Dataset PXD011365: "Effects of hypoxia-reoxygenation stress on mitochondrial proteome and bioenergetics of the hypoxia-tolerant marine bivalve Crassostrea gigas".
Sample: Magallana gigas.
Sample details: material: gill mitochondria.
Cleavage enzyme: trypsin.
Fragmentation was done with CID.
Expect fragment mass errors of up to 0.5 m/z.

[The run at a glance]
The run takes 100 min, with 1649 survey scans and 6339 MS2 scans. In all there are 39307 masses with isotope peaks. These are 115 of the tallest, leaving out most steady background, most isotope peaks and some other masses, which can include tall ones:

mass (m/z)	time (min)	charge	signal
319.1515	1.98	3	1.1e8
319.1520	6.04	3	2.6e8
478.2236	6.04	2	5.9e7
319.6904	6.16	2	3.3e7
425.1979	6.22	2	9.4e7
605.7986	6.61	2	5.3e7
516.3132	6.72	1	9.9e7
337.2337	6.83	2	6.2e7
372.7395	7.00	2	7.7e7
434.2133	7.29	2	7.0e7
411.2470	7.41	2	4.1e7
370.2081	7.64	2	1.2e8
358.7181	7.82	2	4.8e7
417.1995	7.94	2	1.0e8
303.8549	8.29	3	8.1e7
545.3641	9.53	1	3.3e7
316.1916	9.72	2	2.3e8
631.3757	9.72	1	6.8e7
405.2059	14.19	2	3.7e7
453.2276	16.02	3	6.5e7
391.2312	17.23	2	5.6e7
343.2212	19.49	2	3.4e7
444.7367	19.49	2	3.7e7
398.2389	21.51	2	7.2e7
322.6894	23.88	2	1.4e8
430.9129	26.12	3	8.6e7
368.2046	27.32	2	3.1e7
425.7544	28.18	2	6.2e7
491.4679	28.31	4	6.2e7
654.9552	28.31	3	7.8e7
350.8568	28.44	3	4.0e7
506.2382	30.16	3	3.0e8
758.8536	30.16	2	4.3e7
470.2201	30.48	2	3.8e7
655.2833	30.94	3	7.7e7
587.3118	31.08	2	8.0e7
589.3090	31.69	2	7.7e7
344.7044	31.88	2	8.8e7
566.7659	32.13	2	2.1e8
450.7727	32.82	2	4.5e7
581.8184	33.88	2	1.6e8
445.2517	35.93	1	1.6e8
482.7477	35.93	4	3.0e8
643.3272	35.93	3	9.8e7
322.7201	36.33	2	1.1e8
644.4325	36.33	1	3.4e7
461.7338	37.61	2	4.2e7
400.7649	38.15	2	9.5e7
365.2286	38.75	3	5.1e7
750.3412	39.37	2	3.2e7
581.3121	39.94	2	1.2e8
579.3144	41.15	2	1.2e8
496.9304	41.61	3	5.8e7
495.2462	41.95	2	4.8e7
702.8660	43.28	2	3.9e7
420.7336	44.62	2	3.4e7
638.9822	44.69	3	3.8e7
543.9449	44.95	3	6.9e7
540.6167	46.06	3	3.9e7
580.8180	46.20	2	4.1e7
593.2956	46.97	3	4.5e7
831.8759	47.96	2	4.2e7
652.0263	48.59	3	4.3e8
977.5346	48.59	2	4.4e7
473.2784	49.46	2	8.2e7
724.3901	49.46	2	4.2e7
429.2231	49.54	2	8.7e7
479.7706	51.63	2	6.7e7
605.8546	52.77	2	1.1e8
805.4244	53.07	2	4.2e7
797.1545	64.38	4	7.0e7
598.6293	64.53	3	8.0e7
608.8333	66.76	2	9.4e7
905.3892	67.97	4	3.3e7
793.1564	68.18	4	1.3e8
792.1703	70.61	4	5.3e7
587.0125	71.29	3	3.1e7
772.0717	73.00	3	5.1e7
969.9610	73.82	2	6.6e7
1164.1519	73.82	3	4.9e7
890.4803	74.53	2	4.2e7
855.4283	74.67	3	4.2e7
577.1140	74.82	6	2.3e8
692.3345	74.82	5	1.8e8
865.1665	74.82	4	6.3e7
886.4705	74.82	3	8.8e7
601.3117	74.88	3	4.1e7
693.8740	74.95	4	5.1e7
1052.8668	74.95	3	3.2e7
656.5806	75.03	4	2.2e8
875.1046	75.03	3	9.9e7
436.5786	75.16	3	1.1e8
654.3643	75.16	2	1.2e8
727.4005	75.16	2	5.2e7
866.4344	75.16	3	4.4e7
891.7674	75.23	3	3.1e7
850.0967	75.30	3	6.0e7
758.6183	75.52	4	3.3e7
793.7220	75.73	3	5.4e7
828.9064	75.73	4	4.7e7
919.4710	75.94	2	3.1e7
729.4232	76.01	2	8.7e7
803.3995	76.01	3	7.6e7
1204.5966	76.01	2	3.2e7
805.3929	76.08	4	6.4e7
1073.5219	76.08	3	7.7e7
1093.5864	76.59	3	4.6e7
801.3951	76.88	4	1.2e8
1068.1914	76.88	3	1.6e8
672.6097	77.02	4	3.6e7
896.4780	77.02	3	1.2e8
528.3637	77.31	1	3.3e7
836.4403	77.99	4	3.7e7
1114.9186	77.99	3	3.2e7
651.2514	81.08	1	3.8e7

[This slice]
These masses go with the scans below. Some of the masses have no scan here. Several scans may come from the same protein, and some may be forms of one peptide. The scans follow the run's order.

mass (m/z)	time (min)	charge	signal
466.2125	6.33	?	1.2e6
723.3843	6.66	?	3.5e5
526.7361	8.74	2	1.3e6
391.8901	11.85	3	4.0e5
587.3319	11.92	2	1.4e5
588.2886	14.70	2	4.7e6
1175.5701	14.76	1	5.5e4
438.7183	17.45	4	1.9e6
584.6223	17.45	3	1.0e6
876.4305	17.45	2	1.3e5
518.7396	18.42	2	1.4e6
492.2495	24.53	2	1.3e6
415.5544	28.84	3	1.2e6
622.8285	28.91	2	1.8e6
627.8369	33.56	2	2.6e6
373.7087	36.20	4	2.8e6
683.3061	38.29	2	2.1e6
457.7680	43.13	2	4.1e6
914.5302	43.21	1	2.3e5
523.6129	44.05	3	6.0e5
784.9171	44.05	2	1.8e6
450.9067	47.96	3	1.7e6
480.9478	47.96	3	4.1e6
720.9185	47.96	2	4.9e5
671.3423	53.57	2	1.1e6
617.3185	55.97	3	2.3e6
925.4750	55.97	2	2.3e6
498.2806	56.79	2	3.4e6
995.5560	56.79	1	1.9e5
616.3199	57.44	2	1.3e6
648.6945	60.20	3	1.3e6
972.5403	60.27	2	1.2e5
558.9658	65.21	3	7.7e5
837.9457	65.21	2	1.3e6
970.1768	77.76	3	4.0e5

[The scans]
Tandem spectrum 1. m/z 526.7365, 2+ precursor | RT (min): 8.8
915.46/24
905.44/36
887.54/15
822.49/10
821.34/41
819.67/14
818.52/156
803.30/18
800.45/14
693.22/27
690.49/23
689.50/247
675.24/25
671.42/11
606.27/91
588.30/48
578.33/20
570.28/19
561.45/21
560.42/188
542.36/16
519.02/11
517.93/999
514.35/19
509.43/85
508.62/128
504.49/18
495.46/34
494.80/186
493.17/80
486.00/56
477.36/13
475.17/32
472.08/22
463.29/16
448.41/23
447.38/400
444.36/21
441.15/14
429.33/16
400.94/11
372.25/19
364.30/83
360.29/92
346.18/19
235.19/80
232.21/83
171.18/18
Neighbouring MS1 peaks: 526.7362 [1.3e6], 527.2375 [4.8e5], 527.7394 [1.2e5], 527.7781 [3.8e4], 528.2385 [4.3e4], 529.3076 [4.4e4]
Peak identities: 232.21 y2, 360.29 y3, 447.38 y4, 560.42 y5, 689.50 y6, 818.52 y7, 905.44 y8, 235.19 b2, 364.30 b3, 493.17 b4, 606.27 b5, 693.22 b6, 821.34 b7, 444.36 y8-H2O 2+, 475.17 b4-H2O, 588.30 b5-H2O, 675.24 b6-H2O, 517.93 precursor-H2O 2+, 448.41 y4 isotope, 561.45 y5 isotope, 690.49 y6 isotope, 819.67 y7 isotope, 822.49 b7 isotope
Candidates:
  M[+15.9949]SEELSQGR (almost certain)
Source protein: Actin-related protein 3 (CGI_10019489, K1QLZ1, Magallana gigas)

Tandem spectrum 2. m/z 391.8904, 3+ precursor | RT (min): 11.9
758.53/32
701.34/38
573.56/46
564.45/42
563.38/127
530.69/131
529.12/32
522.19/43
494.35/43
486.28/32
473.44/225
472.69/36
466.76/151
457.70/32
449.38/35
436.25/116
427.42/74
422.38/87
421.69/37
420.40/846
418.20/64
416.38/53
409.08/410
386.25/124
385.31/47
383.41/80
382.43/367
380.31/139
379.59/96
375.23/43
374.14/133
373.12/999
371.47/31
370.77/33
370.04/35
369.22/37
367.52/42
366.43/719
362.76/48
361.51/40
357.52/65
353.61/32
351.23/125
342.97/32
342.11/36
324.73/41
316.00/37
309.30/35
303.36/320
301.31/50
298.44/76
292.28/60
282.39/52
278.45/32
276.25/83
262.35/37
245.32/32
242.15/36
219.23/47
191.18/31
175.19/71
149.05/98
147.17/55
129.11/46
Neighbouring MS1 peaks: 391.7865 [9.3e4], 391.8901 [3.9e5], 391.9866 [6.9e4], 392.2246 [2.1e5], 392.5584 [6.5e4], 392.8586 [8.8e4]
Peak identities: 175.19 y1, 303.36 y3, 473.44 y5, 301.31 y6 2+, 466.76 y9 2+, 530.69 y10 2+, 573.56 b5, 351.23 b6 2+, 758.53 b7, 379.59 b7 2+, 436.25 b8 2+, 386.25 precursor-H2O 3+
Candidates:
  IKTTEQGLGAR (almost certain)
Source protein: Protein FAM166B (CGI_10023942, K1PU44, Magallana gigas)

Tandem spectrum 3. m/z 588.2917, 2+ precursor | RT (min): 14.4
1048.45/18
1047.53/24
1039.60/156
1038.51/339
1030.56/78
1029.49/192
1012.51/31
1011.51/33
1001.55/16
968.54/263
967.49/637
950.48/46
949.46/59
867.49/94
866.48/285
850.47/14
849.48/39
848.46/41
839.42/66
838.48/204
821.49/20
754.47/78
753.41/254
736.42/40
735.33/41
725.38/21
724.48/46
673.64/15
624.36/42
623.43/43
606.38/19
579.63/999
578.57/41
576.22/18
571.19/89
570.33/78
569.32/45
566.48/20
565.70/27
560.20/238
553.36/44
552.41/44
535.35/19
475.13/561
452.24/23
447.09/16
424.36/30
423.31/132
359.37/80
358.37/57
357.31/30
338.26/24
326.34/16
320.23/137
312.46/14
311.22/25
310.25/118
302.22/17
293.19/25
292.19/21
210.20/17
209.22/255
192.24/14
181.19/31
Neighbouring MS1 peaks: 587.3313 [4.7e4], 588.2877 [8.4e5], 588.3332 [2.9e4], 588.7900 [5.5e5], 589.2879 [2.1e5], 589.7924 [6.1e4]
Peak identities: 310.25 y2, 423.31 y3, 552.41 y4, 623.43 y5, 724.48 y6, 838.48 y7, 967.49 y8, 1038.51 y9, 209.22 b2, 338.26 b3, 452.24 b4, 624.36 b6, 753.41 b7, 866.48 b8, 1029.49 b9, 292.19 y2-H2O, 293.19 y2-NH3, 821.49 y7-NH3, 949.46 y8-H2O, 320.23 b3-H2O, 735.33 b7-H2O, 848.46 b8-H2O, 1011.51 b9-H2O, 181.19 a2, 579.63 precursor-H2O 2+, 754.47 b7 isotope, 839.42 y7 isotope, 867.49 b8 isotope, 968.54 y8 isotope, 1030.56 b9 isotope, 1039.60 y9 isotope
Candidates:
  HAENTAELYK (highly likely)
Source protein: Kynurenine/alpha-aminoadipate aminotransferase, mitochondrial (A0A8W8NBB0, Magallana gigas)

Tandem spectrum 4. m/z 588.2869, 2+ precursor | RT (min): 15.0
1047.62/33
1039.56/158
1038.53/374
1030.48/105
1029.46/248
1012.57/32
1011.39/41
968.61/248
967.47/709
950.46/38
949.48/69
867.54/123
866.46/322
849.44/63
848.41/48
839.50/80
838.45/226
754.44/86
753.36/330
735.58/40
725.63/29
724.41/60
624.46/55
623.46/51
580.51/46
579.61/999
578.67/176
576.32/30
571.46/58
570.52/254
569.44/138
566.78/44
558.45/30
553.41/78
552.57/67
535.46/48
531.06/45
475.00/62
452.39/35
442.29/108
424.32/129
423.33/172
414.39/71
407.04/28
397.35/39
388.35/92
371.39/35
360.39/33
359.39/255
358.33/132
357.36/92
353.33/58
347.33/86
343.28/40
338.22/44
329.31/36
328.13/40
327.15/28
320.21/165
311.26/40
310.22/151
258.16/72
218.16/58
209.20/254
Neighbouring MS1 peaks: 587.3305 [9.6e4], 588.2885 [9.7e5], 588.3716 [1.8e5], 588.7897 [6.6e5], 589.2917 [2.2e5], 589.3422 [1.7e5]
Same precursor as scan 3. Shared peaks include that scan's b8, b9, y3, y5, y6, y7, y8 and y9.
Peak identities: 423.33 y3, 623.46 y5, 724.41 y6, 838.45 y7, 967.47 y8, 1038.53 y9, 209.20 b2, 338.22 b3, 553.41 b5, 624.46 b6, 753.36 b7, 866.46 b8, 1029.46 b9, 949.48 y8-H2O, 320.21 b3-H2O, 848.41 b8-H2O, 849.44 b8-NH3, 310.22 y2 or a3, 579.61 precursor-H2O 2+, 754.44 b7 isotope, 839.50 y7 isotope, 867.54 b8 isotope, 968.61 y8 isotope, 1030.48 b9 isotope, 1039.56 y9 isotope
Candidates:
  HAENTAELYK (almost certain)
Source protein: Kynurenine/alpha-aminoadipate aminotransferase, mitochondrial (A0A8W8NBB0, Magallana gigas)

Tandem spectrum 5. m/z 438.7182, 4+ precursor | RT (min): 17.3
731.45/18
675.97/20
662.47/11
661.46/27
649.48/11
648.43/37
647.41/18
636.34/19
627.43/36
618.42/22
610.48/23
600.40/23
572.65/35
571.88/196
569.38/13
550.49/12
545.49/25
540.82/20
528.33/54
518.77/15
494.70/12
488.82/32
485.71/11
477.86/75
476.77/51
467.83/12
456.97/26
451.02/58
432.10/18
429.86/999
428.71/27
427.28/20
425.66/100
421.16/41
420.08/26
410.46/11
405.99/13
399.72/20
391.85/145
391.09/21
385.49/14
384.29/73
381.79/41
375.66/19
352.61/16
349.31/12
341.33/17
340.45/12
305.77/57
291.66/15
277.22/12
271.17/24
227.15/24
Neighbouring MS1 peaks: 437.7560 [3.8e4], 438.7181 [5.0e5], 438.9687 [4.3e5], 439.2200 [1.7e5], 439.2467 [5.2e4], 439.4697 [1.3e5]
Peak identities: 391.85 y6 2+, 477.86 y8 2+, 528.33 y9 2+, 571.88 y10 2+, 271.17 b2, 384.29 b3, 610.48 b5, 399.72 b7 2+, 385.49 b3 isotope
Candidates:
  NRLPESTGDNKYTEK (almost certain)
Source protein: Protein FAM166B (CGI_10023942, K1PU44, Magallana gigas)

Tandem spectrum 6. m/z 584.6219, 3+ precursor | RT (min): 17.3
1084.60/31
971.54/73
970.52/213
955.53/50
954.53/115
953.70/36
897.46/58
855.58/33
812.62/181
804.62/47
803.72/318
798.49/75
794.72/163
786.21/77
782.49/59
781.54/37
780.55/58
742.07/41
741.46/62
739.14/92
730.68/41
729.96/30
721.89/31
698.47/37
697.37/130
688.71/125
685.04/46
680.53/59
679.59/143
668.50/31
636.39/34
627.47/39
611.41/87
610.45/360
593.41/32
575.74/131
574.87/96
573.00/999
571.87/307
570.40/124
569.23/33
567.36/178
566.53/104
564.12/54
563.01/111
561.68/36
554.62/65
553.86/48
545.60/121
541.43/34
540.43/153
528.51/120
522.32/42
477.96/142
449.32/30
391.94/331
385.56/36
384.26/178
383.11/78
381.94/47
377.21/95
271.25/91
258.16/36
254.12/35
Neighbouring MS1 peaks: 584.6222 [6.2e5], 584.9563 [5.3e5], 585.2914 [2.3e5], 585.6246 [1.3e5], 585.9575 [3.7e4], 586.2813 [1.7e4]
Same neutral mass as scan 5, in a different charge state and at about the same time. The peaks in common include scan 5's b2, b3, b5, y6 2+, y8 2+, y9 2+ and y10 2+.
Peak identities: 377.21 y3, 540.43 y4, 668.50 y5, 782.49 y6, 391.94 y6 2+, 897.46 y7, 449.32 y7 2+, 954.53 y8, 477.96 y8 2+, 528.51 y9 2+, 571.87 y10 2+, 636.39 y11 2+, 685.04 y12 2+, 741.46 y13 2+, 271.25 b2, 384.26 b3, 610.45 b5, 697.37 b6, 798.49 b7, 855.58 b8, 970.52 b9, 1084.60 b10, 688.71 b12 2+, 739.14 b13 2+, 803.72 b14 2+, 258.16 y2-H2O, 522.32 y4-H2O, 563.01 y10-H2O 2+, 593.41 b5-NH3, 679.59 b12-H2O 2+, 541.43 y4 isotope, 611.41 b5 isotope, 698.47 b6 isotope, 955.53 y8 isotope, 971.54 b9 isotope
Candidates:
  NRLPESTGDNKYTEK (almost certain)
Source protein: Protein FAM166B (CGI_10023942, K1PU44, Magallana gigas)

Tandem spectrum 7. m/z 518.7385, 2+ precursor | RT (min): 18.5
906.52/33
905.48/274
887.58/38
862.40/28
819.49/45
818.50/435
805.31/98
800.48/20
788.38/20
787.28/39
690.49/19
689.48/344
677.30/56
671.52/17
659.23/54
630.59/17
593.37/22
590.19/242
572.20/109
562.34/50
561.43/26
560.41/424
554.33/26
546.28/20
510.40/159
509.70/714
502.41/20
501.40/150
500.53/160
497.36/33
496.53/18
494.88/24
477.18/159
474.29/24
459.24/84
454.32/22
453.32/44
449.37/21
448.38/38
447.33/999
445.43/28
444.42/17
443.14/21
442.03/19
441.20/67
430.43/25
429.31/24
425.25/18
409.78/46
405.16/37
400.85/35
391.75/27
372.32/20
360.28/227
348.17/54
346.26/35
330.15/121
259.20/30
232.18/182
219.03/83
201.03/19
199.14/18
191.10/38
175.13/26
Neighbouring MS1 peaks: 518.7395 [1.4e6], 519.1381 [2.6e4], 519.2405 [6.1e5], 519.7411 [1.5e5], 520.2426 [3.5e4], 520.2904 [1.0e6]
Compared with scan 1, the neutral mass is about 16.00 Da lighter. Recurring here: that scan's y2, y3, y4, y5, y6, y7 and y8. Shifted by that mass: that scan's b2 to 219.03, b3 to 348.17, b4 to 477.18, b5 to 590.19, b6 to 677.30.
Peak identities: 175.13 y1, 232.18 y2, 360.28 y3, 447.33 y4, 560.41 y5, 689.48 y6, 818.50 y7, 409.78 y7 2+, 905.48 y8, 453.32 y8 2+, 219.03 b2, 348.17 b3, 477.18 b4, 590.19 b5, 677.30 b6, 805.31 b7, 862.40 b8, 429.31 y4-H2O, 887.58 y8-H2O, 330.15 b3-H2O, 459.24 b4-H2O, 572.20 b5-H2O, 659.23 b6-H2O, 787.28 b7-H2O, 191.10 a2, 562.34 a5, 509.70 precursor-H2O 2+, 448.38 y4 isotope, 561.43 y5 isotope, 690.49 y6 isotope, 819.49 y7 isotope, 906.52 y8 isotope
Candidates:
  MSEELSQGR (almost certain)
Source protein: Actin-related protein 3 (CGI_10019489, K1QLZ1, Magallana gigas)

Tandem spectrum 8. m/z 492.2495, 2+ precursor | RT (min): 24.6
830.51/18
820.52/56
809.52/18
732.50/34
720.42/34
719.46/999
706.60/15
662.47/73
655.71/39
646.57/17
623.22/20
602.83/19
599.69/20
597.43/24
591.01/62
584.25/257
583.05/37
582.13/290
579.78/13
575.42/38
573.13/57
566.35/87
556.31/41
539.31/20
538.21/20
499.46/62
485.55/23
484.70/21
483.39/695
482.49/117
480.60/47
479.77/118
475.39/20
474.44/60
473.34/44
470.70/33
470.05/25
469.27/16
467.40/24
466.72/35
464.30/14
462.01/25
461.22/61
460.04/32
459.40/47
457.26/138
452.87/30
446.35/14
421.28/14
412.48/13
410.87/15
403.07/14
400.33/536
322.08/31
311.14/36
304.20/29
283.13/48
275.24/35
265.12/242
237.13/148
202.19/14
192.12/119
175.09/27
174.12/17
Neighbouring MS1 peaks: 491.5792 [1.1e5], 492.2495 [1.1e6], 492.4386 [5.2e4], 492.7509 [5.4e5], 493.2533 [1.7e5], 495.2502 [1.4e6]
Peak identities: 400.33 y3, 499.46 y4, 662.47 y5, 719.46 y6, 820.52 y7, 265.12 b2, 584.25 b5, 304.20 b3-H2O, 566.35 b5-H2O, 237.13 a2, 457.26 a4, 556.31 a5, 483.39 precursor-H2O 2+, 720.42 y6 isotope
Candidates:
  YTGYVPQR (almost certain)
Source protein: Protein FAM166B (CGI_10023942, K1PU44, Magallana gigas)

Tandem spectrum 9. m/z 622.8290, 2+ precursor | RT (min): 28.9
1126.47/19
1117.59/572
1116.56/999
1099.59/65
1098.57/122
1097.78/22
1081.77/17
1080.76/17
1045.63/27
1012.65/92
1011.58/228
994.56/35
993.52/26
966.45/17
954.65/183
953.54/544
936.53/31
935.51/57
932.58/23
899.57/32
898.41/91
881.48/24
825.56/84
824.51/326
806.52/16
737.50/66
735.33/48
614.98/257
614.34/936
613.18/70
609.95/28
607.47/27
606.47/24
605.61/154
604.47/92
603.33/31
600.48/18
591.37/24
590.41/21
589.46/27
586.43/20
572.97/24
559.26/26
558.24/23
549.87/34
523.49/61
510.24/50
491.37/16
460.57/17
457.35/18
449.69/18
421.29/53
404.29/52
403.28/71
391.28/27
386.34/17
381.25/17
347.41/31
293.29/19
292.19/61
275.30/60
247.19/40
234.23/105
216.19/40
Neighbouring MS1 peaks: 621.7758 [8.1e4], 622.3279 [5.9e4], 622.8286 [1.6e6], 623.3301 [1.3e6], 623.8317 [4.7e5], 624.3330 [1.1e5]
Peak identities: 234.23 y2, 347.41 y3, 510.24 y4, 737.50 y6, 824.51 y7, 953.54 y8, 1116.56 y9, 292.19 b2, 421.29 b3, 735.33 b6, 898.41 b7, 1011.58 b8, 1098.57 b9, 216.19 y2-H2O, 806.52 y7-H2O, 935.51 y8-H2O, 275.30 b2-NH3, 403.28 b3-H2O, 603.33 b5-H2O, 604.47 b5-NH3, 881.48 b7-NH3, 993.52 b8-H2O, 994.56 b8-NH3, 825.56 y7 isotope, 899.57 b7 isotope, 954.65 y8 isotope, 1012.65 b8 isotope, 1117.59 y9 isotope
Candidates:
  KYESINYISK (almost certain)
Source protein: Actin-related protein 3 (CGI_10019489, K1QLZ1, Magallana gigas)

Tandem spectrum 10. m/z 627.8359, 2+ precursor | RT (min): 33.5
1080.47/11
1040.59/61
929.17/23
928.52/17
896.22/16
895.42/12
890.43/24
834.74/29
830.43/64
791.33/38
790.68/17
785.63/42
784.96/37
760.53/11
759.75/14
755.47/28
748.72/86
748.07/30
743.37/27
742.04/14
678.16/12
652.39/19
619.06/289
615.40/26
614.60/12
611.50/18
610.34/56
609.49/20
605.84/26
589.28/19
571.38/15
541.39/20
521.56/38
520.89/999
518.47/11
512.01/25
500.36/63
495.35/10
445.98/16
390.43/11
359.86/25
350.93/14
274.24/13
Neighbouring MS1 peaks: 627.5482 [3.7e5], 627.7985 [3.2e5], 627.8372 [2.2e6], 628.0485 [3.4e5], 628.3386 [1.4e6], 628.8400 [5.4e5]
Peak identities: 274.24 y2, 500.36 y4, 615.40 y5, 743.37 y6, 830.43 y7, 1040.59 y9, 520.89 y9 2+, 755.47 b7, 619.06 precursor-H2O 2+
Candidates:
  LTPISQDPEVR (almost certain)
Source protein: Protein FAM166B (CGI_10023942, K1PU44, Magallana gigas)

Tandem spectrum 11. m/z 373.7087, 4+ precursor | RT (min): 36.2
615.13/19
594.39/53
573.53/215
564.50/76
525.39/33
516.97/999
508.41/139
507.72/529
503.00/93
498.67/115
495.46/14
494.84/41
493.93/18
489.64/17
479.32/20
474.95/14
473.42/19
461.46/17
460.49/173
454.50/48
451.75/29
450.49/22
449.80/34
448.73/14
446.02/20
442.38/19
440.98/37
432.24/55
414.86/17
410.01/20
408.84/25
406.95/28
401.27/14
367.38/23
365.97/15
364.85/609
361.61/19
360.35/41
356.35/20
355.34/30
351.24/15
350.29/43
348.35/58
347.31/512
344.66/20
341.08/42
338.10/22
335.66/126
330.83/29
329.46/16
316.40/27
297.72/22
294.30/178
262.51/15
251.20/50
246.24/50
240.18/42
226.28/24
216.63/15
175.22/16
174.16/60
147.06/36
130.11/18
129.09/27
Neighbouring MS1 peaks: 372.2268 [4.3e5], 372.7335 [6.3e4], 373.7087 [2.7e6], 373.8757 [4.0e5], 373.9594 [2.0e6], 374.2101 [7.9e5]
Peak identities: 246.24 y2, 347.31 y3, 449.80 y8 2+, 507.72 y9 2+, 251.20 b2, 350.29 b3, 594.39 b5, 516.97 b9 2+, 498.67 y9-H2O 2+ or y9-NH3 2+, 573.53 y5 or b10 2+
Candidates:
  LHVEDSHTLITVK (almost certain)
Source protein: Kynurenine/alpha-aminoadipate aminotransferase, mitochondrial (A0A8W8NBB0, Magallana gigas)

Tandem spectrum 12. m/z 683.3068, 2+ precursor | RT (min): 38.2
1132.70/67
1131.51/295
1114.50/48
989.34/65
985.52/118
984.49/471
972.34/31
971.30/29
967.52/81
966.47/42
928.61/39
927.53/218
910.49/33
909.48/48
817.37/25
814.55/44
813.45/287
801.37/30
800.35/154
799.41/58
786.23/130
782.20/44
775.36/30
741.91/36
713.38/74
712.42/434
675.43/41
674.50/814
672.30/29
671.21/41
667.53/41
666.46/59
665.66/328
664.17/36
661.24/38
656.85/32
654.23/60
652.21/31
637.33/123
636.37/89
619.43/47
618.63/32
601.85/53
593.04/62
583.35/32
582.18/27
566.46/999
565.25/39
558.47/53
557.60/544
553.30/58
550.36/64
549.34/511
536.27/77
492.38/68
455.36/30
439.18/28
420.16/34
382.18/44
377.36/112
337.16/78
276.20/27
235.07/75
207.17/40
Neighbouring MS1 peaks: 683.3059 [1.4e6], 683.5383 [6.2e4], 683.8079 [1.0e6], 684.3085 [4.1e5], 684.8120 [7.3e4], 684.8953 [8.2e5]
Peak identities: 276.20 y2, 377.36 y3, 492.38 y4, 549.34 y5, 712.42 y6, 813.45 y7, 927.53 y8, 984.49 y9, 1131.51 y10, 566.46 y10 2+, 235.07 b2, 382.18 b3, 439.18 b4, 553.30 b5, 654.23 b6, 817.37 b7, 989.34 b9, 909.48 y8-H2O, 966.47 y9-H2O, 967.52 y9-NH3, 1114.50 y10-NH3, 557.60 y10-H2O 2+, 536.27 b5-NH3, 636.37 b6-H2O, 637.33 b6-NH3, 799.41 b7-H2O, 800.35 b7-NH3, 207.17 a2, 674.50 precursor-H2O 2+, 550.36 y5 isotope, 713.38 y6 isotope, 801.37 b7-NH3 isotope, 814.55 y7 isotope, 928.61 y8 isotope, 985.52 y9 isotope, 1132.70 y10 isotope
Candidates:
  YAFGNTYGDTTR (almost certain)
Source protein: Protein FAM166B (CGI_10023942, K1PU44, Magallana gigas)

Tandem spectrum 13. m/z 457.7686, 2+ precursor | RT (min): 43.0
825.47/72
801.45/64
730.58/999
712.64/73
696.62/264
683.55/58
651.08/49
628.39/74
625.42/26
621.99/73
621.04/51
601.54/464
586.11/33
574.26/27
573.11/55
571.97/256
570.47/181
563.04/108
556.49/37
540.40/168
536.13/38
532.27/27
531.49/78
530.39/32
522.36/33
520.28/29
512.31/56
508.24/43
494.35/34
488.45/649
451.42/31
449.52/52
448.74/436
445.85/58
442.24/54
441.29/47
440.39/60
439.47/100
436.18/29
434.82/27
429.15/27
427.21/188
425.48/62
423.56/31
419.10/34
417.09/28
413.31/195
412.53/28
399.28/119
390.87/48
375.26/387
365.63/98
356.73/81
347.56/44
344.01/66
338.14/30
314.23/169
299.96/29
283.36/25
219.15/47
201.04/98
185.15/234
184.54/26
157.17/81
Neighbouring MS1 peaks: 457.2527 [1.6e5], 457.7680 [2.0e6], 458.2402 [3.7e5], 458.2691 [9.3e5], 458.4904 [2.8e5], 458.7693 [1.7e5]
Peak identities: 219.15 y2, 375.26 y3, 488.45 y4, 601.54 y5, 730.58 y6, 365.63 y6 2+, 801.45 y7, 185.15 b2, 314.23 b3, 427.21 b4, 540.40 b5, 696.62 b6, 825.47 b7, 413.31 b7 2+, 201.04 y2-H2O, 356.73 y6-H2O 2+, 522.36 b5-H2O, 157.17 a2, 399.28 a4, 448.74 precursor-H2O 2+
Candidates:
  LAEILREA (almost certain)
Source protein: Kynurenine/alpha-aminoadipate aminotransferase, mitochondrial (A0A8W8NBB0, Magallana gigas)

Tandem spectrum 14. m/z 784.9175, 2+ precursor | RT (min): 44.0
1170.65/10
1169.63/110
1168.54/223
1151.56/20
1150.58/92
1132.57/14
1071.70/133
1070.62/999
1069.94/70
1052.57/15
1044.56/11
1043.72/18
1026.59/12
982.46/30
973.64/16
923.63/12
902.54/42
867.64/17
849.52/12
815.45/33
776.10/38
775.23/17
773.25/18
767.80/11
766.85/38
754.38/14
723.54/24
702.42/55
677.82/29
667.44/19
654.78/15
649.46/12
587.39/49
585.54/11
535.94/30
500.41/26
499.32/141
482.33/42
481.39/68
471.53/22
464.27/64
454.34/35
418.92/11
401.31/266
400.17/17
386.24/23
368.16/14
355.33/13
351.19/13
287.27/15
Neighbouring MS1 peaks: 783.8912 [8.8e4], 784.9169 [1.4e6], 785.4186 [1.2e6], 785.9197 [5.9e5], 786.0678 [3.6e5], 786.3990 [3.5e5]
Peak identities: 401.31 y3, 587.39 y5, 702.42 y6, 815.45 y7, 902.54 y8, 1070.62 y10, 535.94 y10 2+, 499.32 b5, 667.44 b7, 982.46 b10, 1168.54 b12, 481.39 b5-H2O, 1150.58 b12-H2O, 776.10 precursor-H2O 2+, 1071.70 y10 isotope, 1151.56 b12-H2O isotope
Candidates:
  LTGQVPASLDSVPER (almost certain)
Source protein: Protein FAM166B (CGI_10023942, K1PU44, Magallana gigas)

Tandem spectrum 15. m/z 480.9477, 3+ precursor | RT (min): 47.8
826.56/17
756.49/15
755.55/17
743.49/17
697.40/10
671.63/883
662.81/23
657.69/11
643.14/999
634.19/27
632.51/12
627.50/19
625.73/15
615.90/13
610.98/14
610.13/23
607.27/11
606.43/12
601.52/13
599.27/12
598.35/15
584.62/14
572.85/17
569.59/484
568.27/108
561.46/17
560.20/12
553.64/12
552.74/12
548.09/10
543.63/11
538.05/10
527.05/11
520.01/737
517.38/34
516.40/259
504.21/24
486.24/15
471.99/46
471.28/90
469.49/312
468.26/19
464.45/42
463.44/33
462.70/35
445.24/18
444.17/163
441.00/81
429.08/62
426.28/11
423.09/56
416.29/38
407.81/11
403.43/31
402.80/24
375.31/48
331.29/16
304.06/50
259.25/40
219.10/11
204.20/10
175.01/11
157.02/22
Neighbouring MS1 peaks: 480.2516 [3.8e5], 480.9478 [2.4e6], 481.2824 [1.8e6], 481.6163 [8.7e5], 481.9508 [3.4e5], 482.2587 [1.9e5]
Peak identities: 441.00 y7 2+, 469.49 y8 2+, 520.01 y9 2+, 643.14 y11 2+, 671.63 y12 2+, 504.21 b5, 569.59 y10 2+ or b11 2+
Candidates:
  VGFVTGPRPLLER (almost certain)
Source protein: Kynurenine/alpha-aminoadipate aminotransferase, mitochondrial (A0A8W8NBB0, Magallana gigas)

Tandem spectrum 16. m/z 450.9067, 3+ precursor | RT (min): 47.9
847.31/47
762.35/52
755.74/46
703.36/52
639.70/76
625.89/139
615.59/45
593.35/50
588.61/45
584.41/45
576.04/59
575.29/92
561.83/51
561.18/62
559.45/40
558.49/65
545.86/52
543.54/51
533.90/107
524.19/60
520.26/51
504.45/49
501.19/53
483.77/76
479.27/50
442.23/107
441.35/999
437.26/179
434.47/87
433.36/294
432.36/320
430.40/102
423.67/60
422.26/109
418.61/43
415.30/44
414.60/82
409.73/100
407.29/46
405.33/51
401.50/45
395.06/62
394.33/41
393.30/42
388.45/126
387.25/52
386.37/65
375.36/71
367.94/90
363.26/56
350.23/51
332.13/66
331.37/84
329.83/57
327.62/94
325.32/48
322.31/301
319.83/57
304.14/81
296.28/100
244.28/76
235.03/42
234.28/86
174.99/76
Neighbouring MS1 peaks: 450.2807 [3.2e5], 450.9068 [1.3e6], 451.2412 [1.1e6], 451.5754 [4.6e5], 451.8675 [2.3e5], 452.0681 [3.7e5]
Peak identities: none made
Candidates: no reliable match

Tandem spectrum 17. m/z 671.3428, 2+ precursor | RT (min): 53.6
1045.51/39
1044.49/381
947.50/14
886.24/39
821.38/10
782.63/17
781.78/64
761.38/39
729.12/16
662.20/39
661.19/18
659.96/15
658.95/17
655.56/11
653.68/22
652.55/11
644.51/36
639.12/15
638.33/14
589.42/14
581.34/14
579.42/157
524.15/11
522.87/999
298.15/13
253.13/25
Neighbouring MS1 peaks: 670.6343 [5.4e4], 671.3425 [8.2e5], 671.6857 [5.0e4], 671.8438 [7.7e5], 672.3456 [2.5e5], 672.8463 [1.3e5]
Peak identities: 761.38 y7, 1044.49 y9, 522.87 y9 2+, 579.42 y10 2+, 662.20 precursor-H2O 2+, 1045.51 y9 isotope
Candidates:
  LAIPWGDQENAK (almost certain)
Source protein: Guanine nucleotide-binding protein subunit alpha-12 (CGI_10020412, K1RBW4, Magallana gigas)

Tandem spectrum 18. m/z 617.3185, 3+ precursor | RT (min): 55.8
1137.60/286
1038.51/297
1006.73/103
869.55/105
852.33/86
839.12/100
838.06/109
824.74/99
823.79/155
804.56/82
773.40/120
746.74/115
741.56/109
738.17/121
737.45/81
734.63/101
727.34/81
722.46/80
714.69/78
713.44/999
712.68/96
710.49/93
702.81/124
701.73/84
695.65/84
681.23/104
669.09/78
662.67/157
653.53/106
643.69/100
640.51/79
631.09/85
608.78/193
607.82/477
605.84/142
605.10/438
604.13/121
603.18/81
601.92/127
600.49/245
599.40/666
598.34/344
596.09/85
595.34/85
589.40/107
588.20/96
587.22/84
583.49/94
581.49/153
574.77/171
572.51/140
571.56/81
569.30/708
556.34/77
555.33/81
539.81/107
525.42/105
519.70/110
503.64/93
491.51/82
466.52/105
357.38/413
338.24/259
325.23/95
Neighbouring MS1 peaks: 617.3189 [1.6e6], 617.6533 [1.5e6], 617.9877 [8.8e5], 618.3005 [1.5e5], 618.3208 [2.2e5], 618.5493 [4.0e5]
Peak identities: 338.24 y2, 713.44 y5, 357.38 y5 2+, 869.55 y7, 599.40 y10 2+, 653.53 b6, 491.51 b9 2+, 1038.51 b10, 519.70 b10 2+, 1137.60 b11, 569.30 b11 2+, 598.34 y4-H2O
Candidates:
  LPTNQVTNLGVPYDYR (highly likely)
Source protein: Metalloendopeptidase (A0A8W8K9S0, Magallana gigas)

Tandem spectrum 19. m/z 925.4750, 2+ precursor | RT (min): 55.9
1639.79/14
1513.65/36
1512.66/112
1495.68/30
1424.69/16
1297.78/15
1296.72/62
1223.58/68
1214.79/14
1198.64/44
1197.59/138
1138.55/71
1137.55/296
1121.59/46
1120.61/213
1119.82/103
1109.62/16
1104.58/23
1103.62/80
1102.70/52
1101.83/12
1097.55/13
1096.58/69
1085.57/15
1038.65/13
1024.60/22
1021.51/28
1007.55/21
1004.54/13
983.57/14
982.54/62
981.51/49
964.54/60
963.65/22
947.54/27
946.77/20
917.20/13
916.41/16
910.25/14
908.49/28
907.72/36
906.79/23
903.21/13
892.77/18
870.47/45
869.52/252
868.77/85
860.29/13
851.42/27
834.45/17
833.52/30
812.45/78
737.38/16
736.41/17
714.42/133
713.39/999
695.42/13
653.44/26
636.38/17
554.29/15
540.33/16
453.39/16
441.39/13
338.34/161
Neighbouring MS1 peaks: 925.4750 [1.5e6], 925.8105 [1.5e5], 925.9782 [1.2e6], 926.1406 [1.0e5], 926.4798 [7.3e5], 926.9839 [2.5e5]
The same neutral mass as scan 18, in a different charge state and at about the same time. The peaks in common include that scan's b6, b10, b11, y2, y5 and y7.
Peak identities: 338.34 y2, 713.39 y5, 812.45 y6, 869.52 y7, 982.54 y8, 1096.58 y9, 1197.59 y10, 1296.72 y11, 653.44 b6, 981.51 b9, 1038.65 b10, 1137.55 b11, 1512.66 b14, 963.65 b9-H2O, 1021.51 b10-NH3, 1119.82 b11-H2O, 1120.61 b11-NH3, 1495.68 b14-NH3, 868.77 b8 or y15 2+, 714.42 y5 isotope, 870.47 y7 isotope, 983.57 y8 isotope, 1097.55 y9 isotope, 1121.59 b11-NH3 isotope, 1138.55 b11 isotope, 1198.64 y10 isotope, 1297.78 y11 isotope, 1513.65 b14 isotope
Candidates:
  LPTNQVTNLGVPYDYR (almost certain)
Source protein: Metalloendopeptidase (A0A8W8K9S0, Magallana gigas)

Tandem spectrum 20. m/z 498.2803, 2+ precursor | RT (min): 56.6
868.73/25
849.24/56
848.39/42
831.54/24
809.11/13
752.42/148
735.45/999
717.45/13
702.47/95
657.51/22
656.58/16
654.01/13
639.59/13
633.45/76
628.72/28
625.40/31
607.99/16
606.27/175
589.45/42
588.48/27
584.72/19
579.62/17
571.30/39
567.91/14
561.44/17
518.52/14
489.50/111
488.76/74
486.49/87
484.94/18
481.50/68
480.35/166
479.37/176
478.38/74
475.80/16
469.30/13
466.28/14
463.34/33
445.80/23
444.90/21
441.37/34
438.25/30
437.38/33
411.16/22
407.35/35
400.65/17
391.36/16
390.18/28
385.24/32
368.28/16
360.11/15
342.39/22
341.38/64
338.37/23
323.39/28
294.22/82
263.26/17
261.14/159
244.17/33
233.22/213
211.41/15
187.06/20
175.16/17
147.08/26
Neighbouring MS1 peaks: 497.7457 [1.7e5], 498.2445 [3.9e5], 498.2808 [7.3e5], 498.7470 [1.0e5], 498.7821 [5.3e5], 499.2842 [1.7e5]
Peak identities: 147.08 y1, 294.22 y2, 407.35 y3, 478.38 y4, 606.27 y5, 735.45 y6, 848.39 y7, 261.14 b2, 702.47 b6, 571.30 b5-H2O, 233.22 a2, 489.50 precursor-H2O 2+
Candidates:
  FLEQAIFK (almost certain)
Source protein: Actin-related protein 3 (CGI_10019489, K1QLZ1, Magallana gigas)

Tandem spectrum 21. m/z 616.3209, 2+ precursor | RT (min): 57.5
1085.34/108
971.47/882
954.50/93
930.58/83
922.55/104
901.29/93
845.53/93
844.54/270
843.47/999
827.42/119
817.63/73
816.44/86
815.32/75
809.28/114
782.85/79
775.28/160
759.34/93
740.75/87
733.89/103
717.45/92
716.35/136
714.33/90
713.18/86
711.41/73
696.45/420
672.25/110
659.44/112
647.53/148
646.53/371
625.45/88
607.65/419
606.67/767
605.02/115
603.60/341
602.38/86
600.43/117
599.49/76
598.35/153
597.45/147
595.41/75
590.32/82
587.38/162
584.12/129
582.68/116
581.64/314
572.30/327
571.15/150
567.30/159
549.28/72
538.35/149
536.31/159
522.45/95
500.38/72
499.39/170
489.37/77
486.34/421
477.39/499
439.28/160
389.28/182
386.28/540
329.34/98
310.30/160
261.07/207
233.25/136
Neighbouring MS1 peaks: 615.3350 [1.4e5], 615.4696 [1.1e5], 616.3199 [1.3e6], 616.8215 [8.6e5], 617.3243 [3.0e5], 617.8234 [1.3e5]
Peak identities: 310.30 y2, 439.28 y3, 538.35 y4, 625.45 y5, 696.45 y6, 843.47 y7, 971.47 y8, 486.34 y8 2+, 261.07 b2, 389.28 b3, 536.31 b4, 922.55 b8, 954.50 y8-NH3, 590.32 b5-NH3, 233.25 a2, 844.54 y7 isotope
Candidates:
  FLQFASVEYK (almost certain)
Source protein: EF-hand domain-containing protein (A0A8W8LHR0, Magallana gigas)

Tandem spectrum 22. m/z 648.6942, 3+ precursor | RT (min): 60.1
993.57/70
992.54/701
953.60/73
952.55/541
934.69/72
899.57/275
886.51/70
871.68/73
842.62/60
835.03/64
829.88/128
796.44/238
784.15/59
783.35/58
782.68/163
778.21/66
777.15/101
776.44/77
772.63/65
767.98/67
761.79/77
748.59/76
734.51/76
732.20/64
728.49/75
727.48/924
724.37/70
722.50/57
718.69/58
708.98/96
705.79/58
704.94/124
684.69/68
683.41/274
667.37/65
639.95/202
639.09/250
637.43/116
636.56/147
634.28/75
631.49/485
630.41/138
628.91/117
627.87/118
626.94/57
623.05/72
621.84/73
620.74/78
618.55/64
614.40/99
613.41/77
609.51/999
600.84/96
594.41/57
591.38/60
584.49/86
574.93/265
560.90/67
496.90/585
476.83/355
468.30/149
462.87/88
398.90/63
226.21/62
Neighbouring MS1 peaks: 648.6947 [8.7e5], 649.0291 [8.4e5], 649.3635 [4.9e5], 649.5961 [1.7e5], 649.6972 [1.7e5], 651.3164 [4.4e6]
Peak identities: 683.41 y5, 796.44 y6, 992.54 y8, 496.90 y8 2+, 560.90 y9 2+, 609.51 y10 2+, 614.40 b5, 727.48 b6, 952.55 b8, 476.83 b8 2+, 574.93 b10 2+, 631.49 b11 2+, 704.94 b12 2+, 899.57 b15 2+, 728.49 b6 isotope, 953.60 b8 isotope, 993.57 y8 isotope
Candidates:
  IRTENIPQPVLFNFQK (almost certain)
Source protein: Metalloendopeptidase (A0A8W8K9S0, Magallana gigas)

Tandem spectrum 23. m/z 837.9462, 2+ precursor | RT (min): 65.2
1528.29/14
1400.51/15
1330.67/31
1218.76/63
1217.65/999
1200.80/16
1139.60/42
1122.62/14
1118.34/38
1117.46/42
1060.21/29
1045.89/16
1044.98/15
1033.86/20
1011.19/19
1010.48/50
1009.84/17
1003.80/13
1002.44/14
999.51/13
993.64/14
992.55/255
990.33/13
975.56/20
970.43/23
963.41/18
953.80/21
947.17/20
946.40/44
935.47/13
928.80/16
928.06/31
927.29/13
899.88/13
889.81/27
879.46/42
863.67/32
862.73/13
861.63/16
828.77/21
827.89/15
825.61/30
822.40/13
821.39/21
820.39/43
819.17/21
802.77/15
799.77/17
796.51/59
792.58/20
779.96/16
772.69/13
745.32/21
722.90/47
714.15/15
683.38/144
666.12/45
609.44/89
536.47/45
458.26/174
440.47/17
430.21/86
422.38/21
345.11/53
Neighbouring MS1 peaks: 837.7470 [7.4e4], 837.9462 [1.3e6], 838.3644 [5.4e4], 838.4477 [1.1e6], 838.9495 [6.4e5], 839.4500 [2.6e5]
Relative to scan 22, the neutral mass is about 269.18 Da lighter. Recurring here: that scan's y6 and y10 2+. Shifted by that mass: that scan's b5 to 345.11 (b3 here), b6 to 458.26 (b4 here).
Peak identities: 422.38 y3, 536.47 y4, 796.51 y6, 1217.65 y10, 609.44 y10 2+, 1330.67 y11, 722.90 y12 2+, 345.11 b3, 458.26 b4, 879.46 b8, 1139.60 b10, 430.21 a4, 683.38 y5 or b6, 992.55 y8 or b9, 1218.76 y10 isotope
Candidates:
  TENIPQPVLFNFQK (almost certain)
Source protein: Metalloendopeptidase (A0A8W8K9S0, Magallana gigas)

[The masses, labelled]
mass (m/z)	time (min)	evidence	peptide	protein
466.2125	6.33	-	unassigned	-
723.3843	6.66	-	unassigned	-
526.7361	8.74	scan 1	M[+15.9949]SEELSQGR	Actin-related protein 3 (K1QLZ1)
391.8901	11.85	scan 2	IKTTEQGLGAR	Protein FAM166B (K1PU44)
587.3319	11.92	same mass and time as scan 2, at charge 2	IKTTEQGLGAR	Protein FAM166B (K1PU44)
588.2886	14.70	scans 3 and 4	HAENTAELYK	Kynurenine/alpha-aminoadipate aminotransferase, mitochondrial (A0A8W8NBB0)
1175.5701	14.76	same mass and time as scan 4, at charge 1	HAENTAELYK	Kynurenine/alpha-aminoadipate aminotransferase, mitochondrial (A0A8W8NBB0)
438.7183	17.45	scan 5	NRLPESTGDNKYTEK	Protein FAM166B (K1PU44)
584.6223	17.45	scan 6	NRLPESTGDNKYTEK	Protein FAM166B (K1PU44)
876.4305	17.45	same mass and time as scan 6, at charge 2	NRLPESTGDNKYTEK	Protein FAM166B (K1PU44)
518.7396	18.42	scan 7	MSEELSQGR	Actin-related protein 3 (K1QLZ1)
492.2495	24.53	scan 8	YTGYVPQR	Protein FAM166B (K1PU44)
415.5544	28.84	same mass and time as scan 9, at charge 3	KYESINYISK	Actin-related protein 3 (K1QLZ1)
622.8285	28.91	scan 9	KYESINYISK	Actin-related protein 3 (K1QLZ1)
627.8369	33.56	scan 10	LTPISQDPEVR	Protein FAM166B (K1PU44)
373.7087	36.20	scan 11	LHVEDSHTLITVK	Kynurenine/alpha-aminoadipate aminotransferase, mitochondrial (A0A8W8NBB0)
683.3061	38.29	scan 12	YAFGNTYGDTTR	Protein FAM166B (K1PU44)
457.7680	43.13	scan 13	LAEILREA	Kynurenine/alpha-aminoadipate aminotransferase, mitochondrial (A0A8W8NBB0)
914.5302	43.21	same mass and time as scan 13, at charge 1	LAEILREA	Kynurenine/alpha-aminoadipate aminotransferase, mitochondrial (A0A8W8NBB0)
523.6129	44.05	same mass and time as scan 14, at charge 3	LTGQVPASLDSVPER	Protein FAM166B (K1PU44)
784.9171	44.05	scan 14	LTGQVPASLDSVPER	Protein FAM166B (K1PU44)
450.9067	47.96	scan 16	unassigned	-
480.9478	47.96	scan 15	VGFVTGPRPLLER	Kynurenine/alpha-aminoadipate aminotransferase, mitochondrial (A0A8W8NBB0)
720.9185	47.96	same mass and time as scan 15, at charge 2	VGFVTGPRPLLER	Kynurenine/alpha-aminoadipate aminotransferase, mitochondrial (A0A8W8NBB0)
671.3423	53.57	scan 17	LAIPWGDQENAK	Guanine nucleotide-binding protein subunit alpha-12 (K1RBW4)
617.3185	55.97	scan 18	LPTNQVTNLGVPYDYR	Metalloendopeptidase (A0A8W8K9S0)
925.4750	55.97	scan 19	LPTNQVTNLGVPYDYR	Metalloendopeptidase (A0A8W8K9S0)
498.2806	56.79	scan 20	FLEQAIFK	Actin-related protein 3 (K1QLZ1)
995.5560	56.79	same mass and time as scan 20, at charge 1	FLEQAIFK	Actin-related protein 3 (K1QLZ1)
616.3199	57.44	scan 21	FLQFASVEYK	EF-hand domain-containing protein (A0A8W8LHR0)
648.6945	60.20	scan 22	IRTENIPQPVLFNFQK	Metalloendopeptidase (A0A8W8K9S0)
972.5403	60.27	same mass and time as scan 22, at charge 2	IRTENIPQPVLFNFQK	Metalloendopeptidase (A0A8W8K9S0)
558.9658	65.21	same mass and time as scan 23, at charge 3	TENIPQPVLFNFQK	Metalloendopeptidase (A0A8W8K9S0)
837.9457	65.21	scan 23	TENIPQPVLFNFQK	Metalloendopeptidase (A0A8W8K9S0)
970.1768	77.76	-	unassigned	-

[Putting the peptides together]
- Scans 1, 7, 9 and 20: 3 peptides of Actin-related protein 3 (CGI_10019489, K1QLZ1, Magallana gigas). These scans cover residues 97-104, 260-269 and 354-362 of its 423 residues.
- Scans 2, 5, 6, 8, 10, 12 and 14: 6 peptides of Protein FAM166B (CGI_10023942, K1PU44, Magallana gigas). These scans cover residues 77-91, 146-156, 194-204, 227-241, 264-271 and 273-284 of its 307 residues.
- Scans 3, 4, 11, 13 and 15: 4 peptides of Kynurenine/alpha-aminoadipate aminotransferase, mitochondrial (A0A8W8NBB0, Magallana gigas). These scans cover residues 270-282, 317-326, 359-371 and 415-422 of its 422 residues.
- Scans 18, 19, 22 and 23: 3 peptides of Metalloendopeptidase (A0A8W8K9S0, Magallana gigas). These scans cover residues 209-240 of its 458 residues.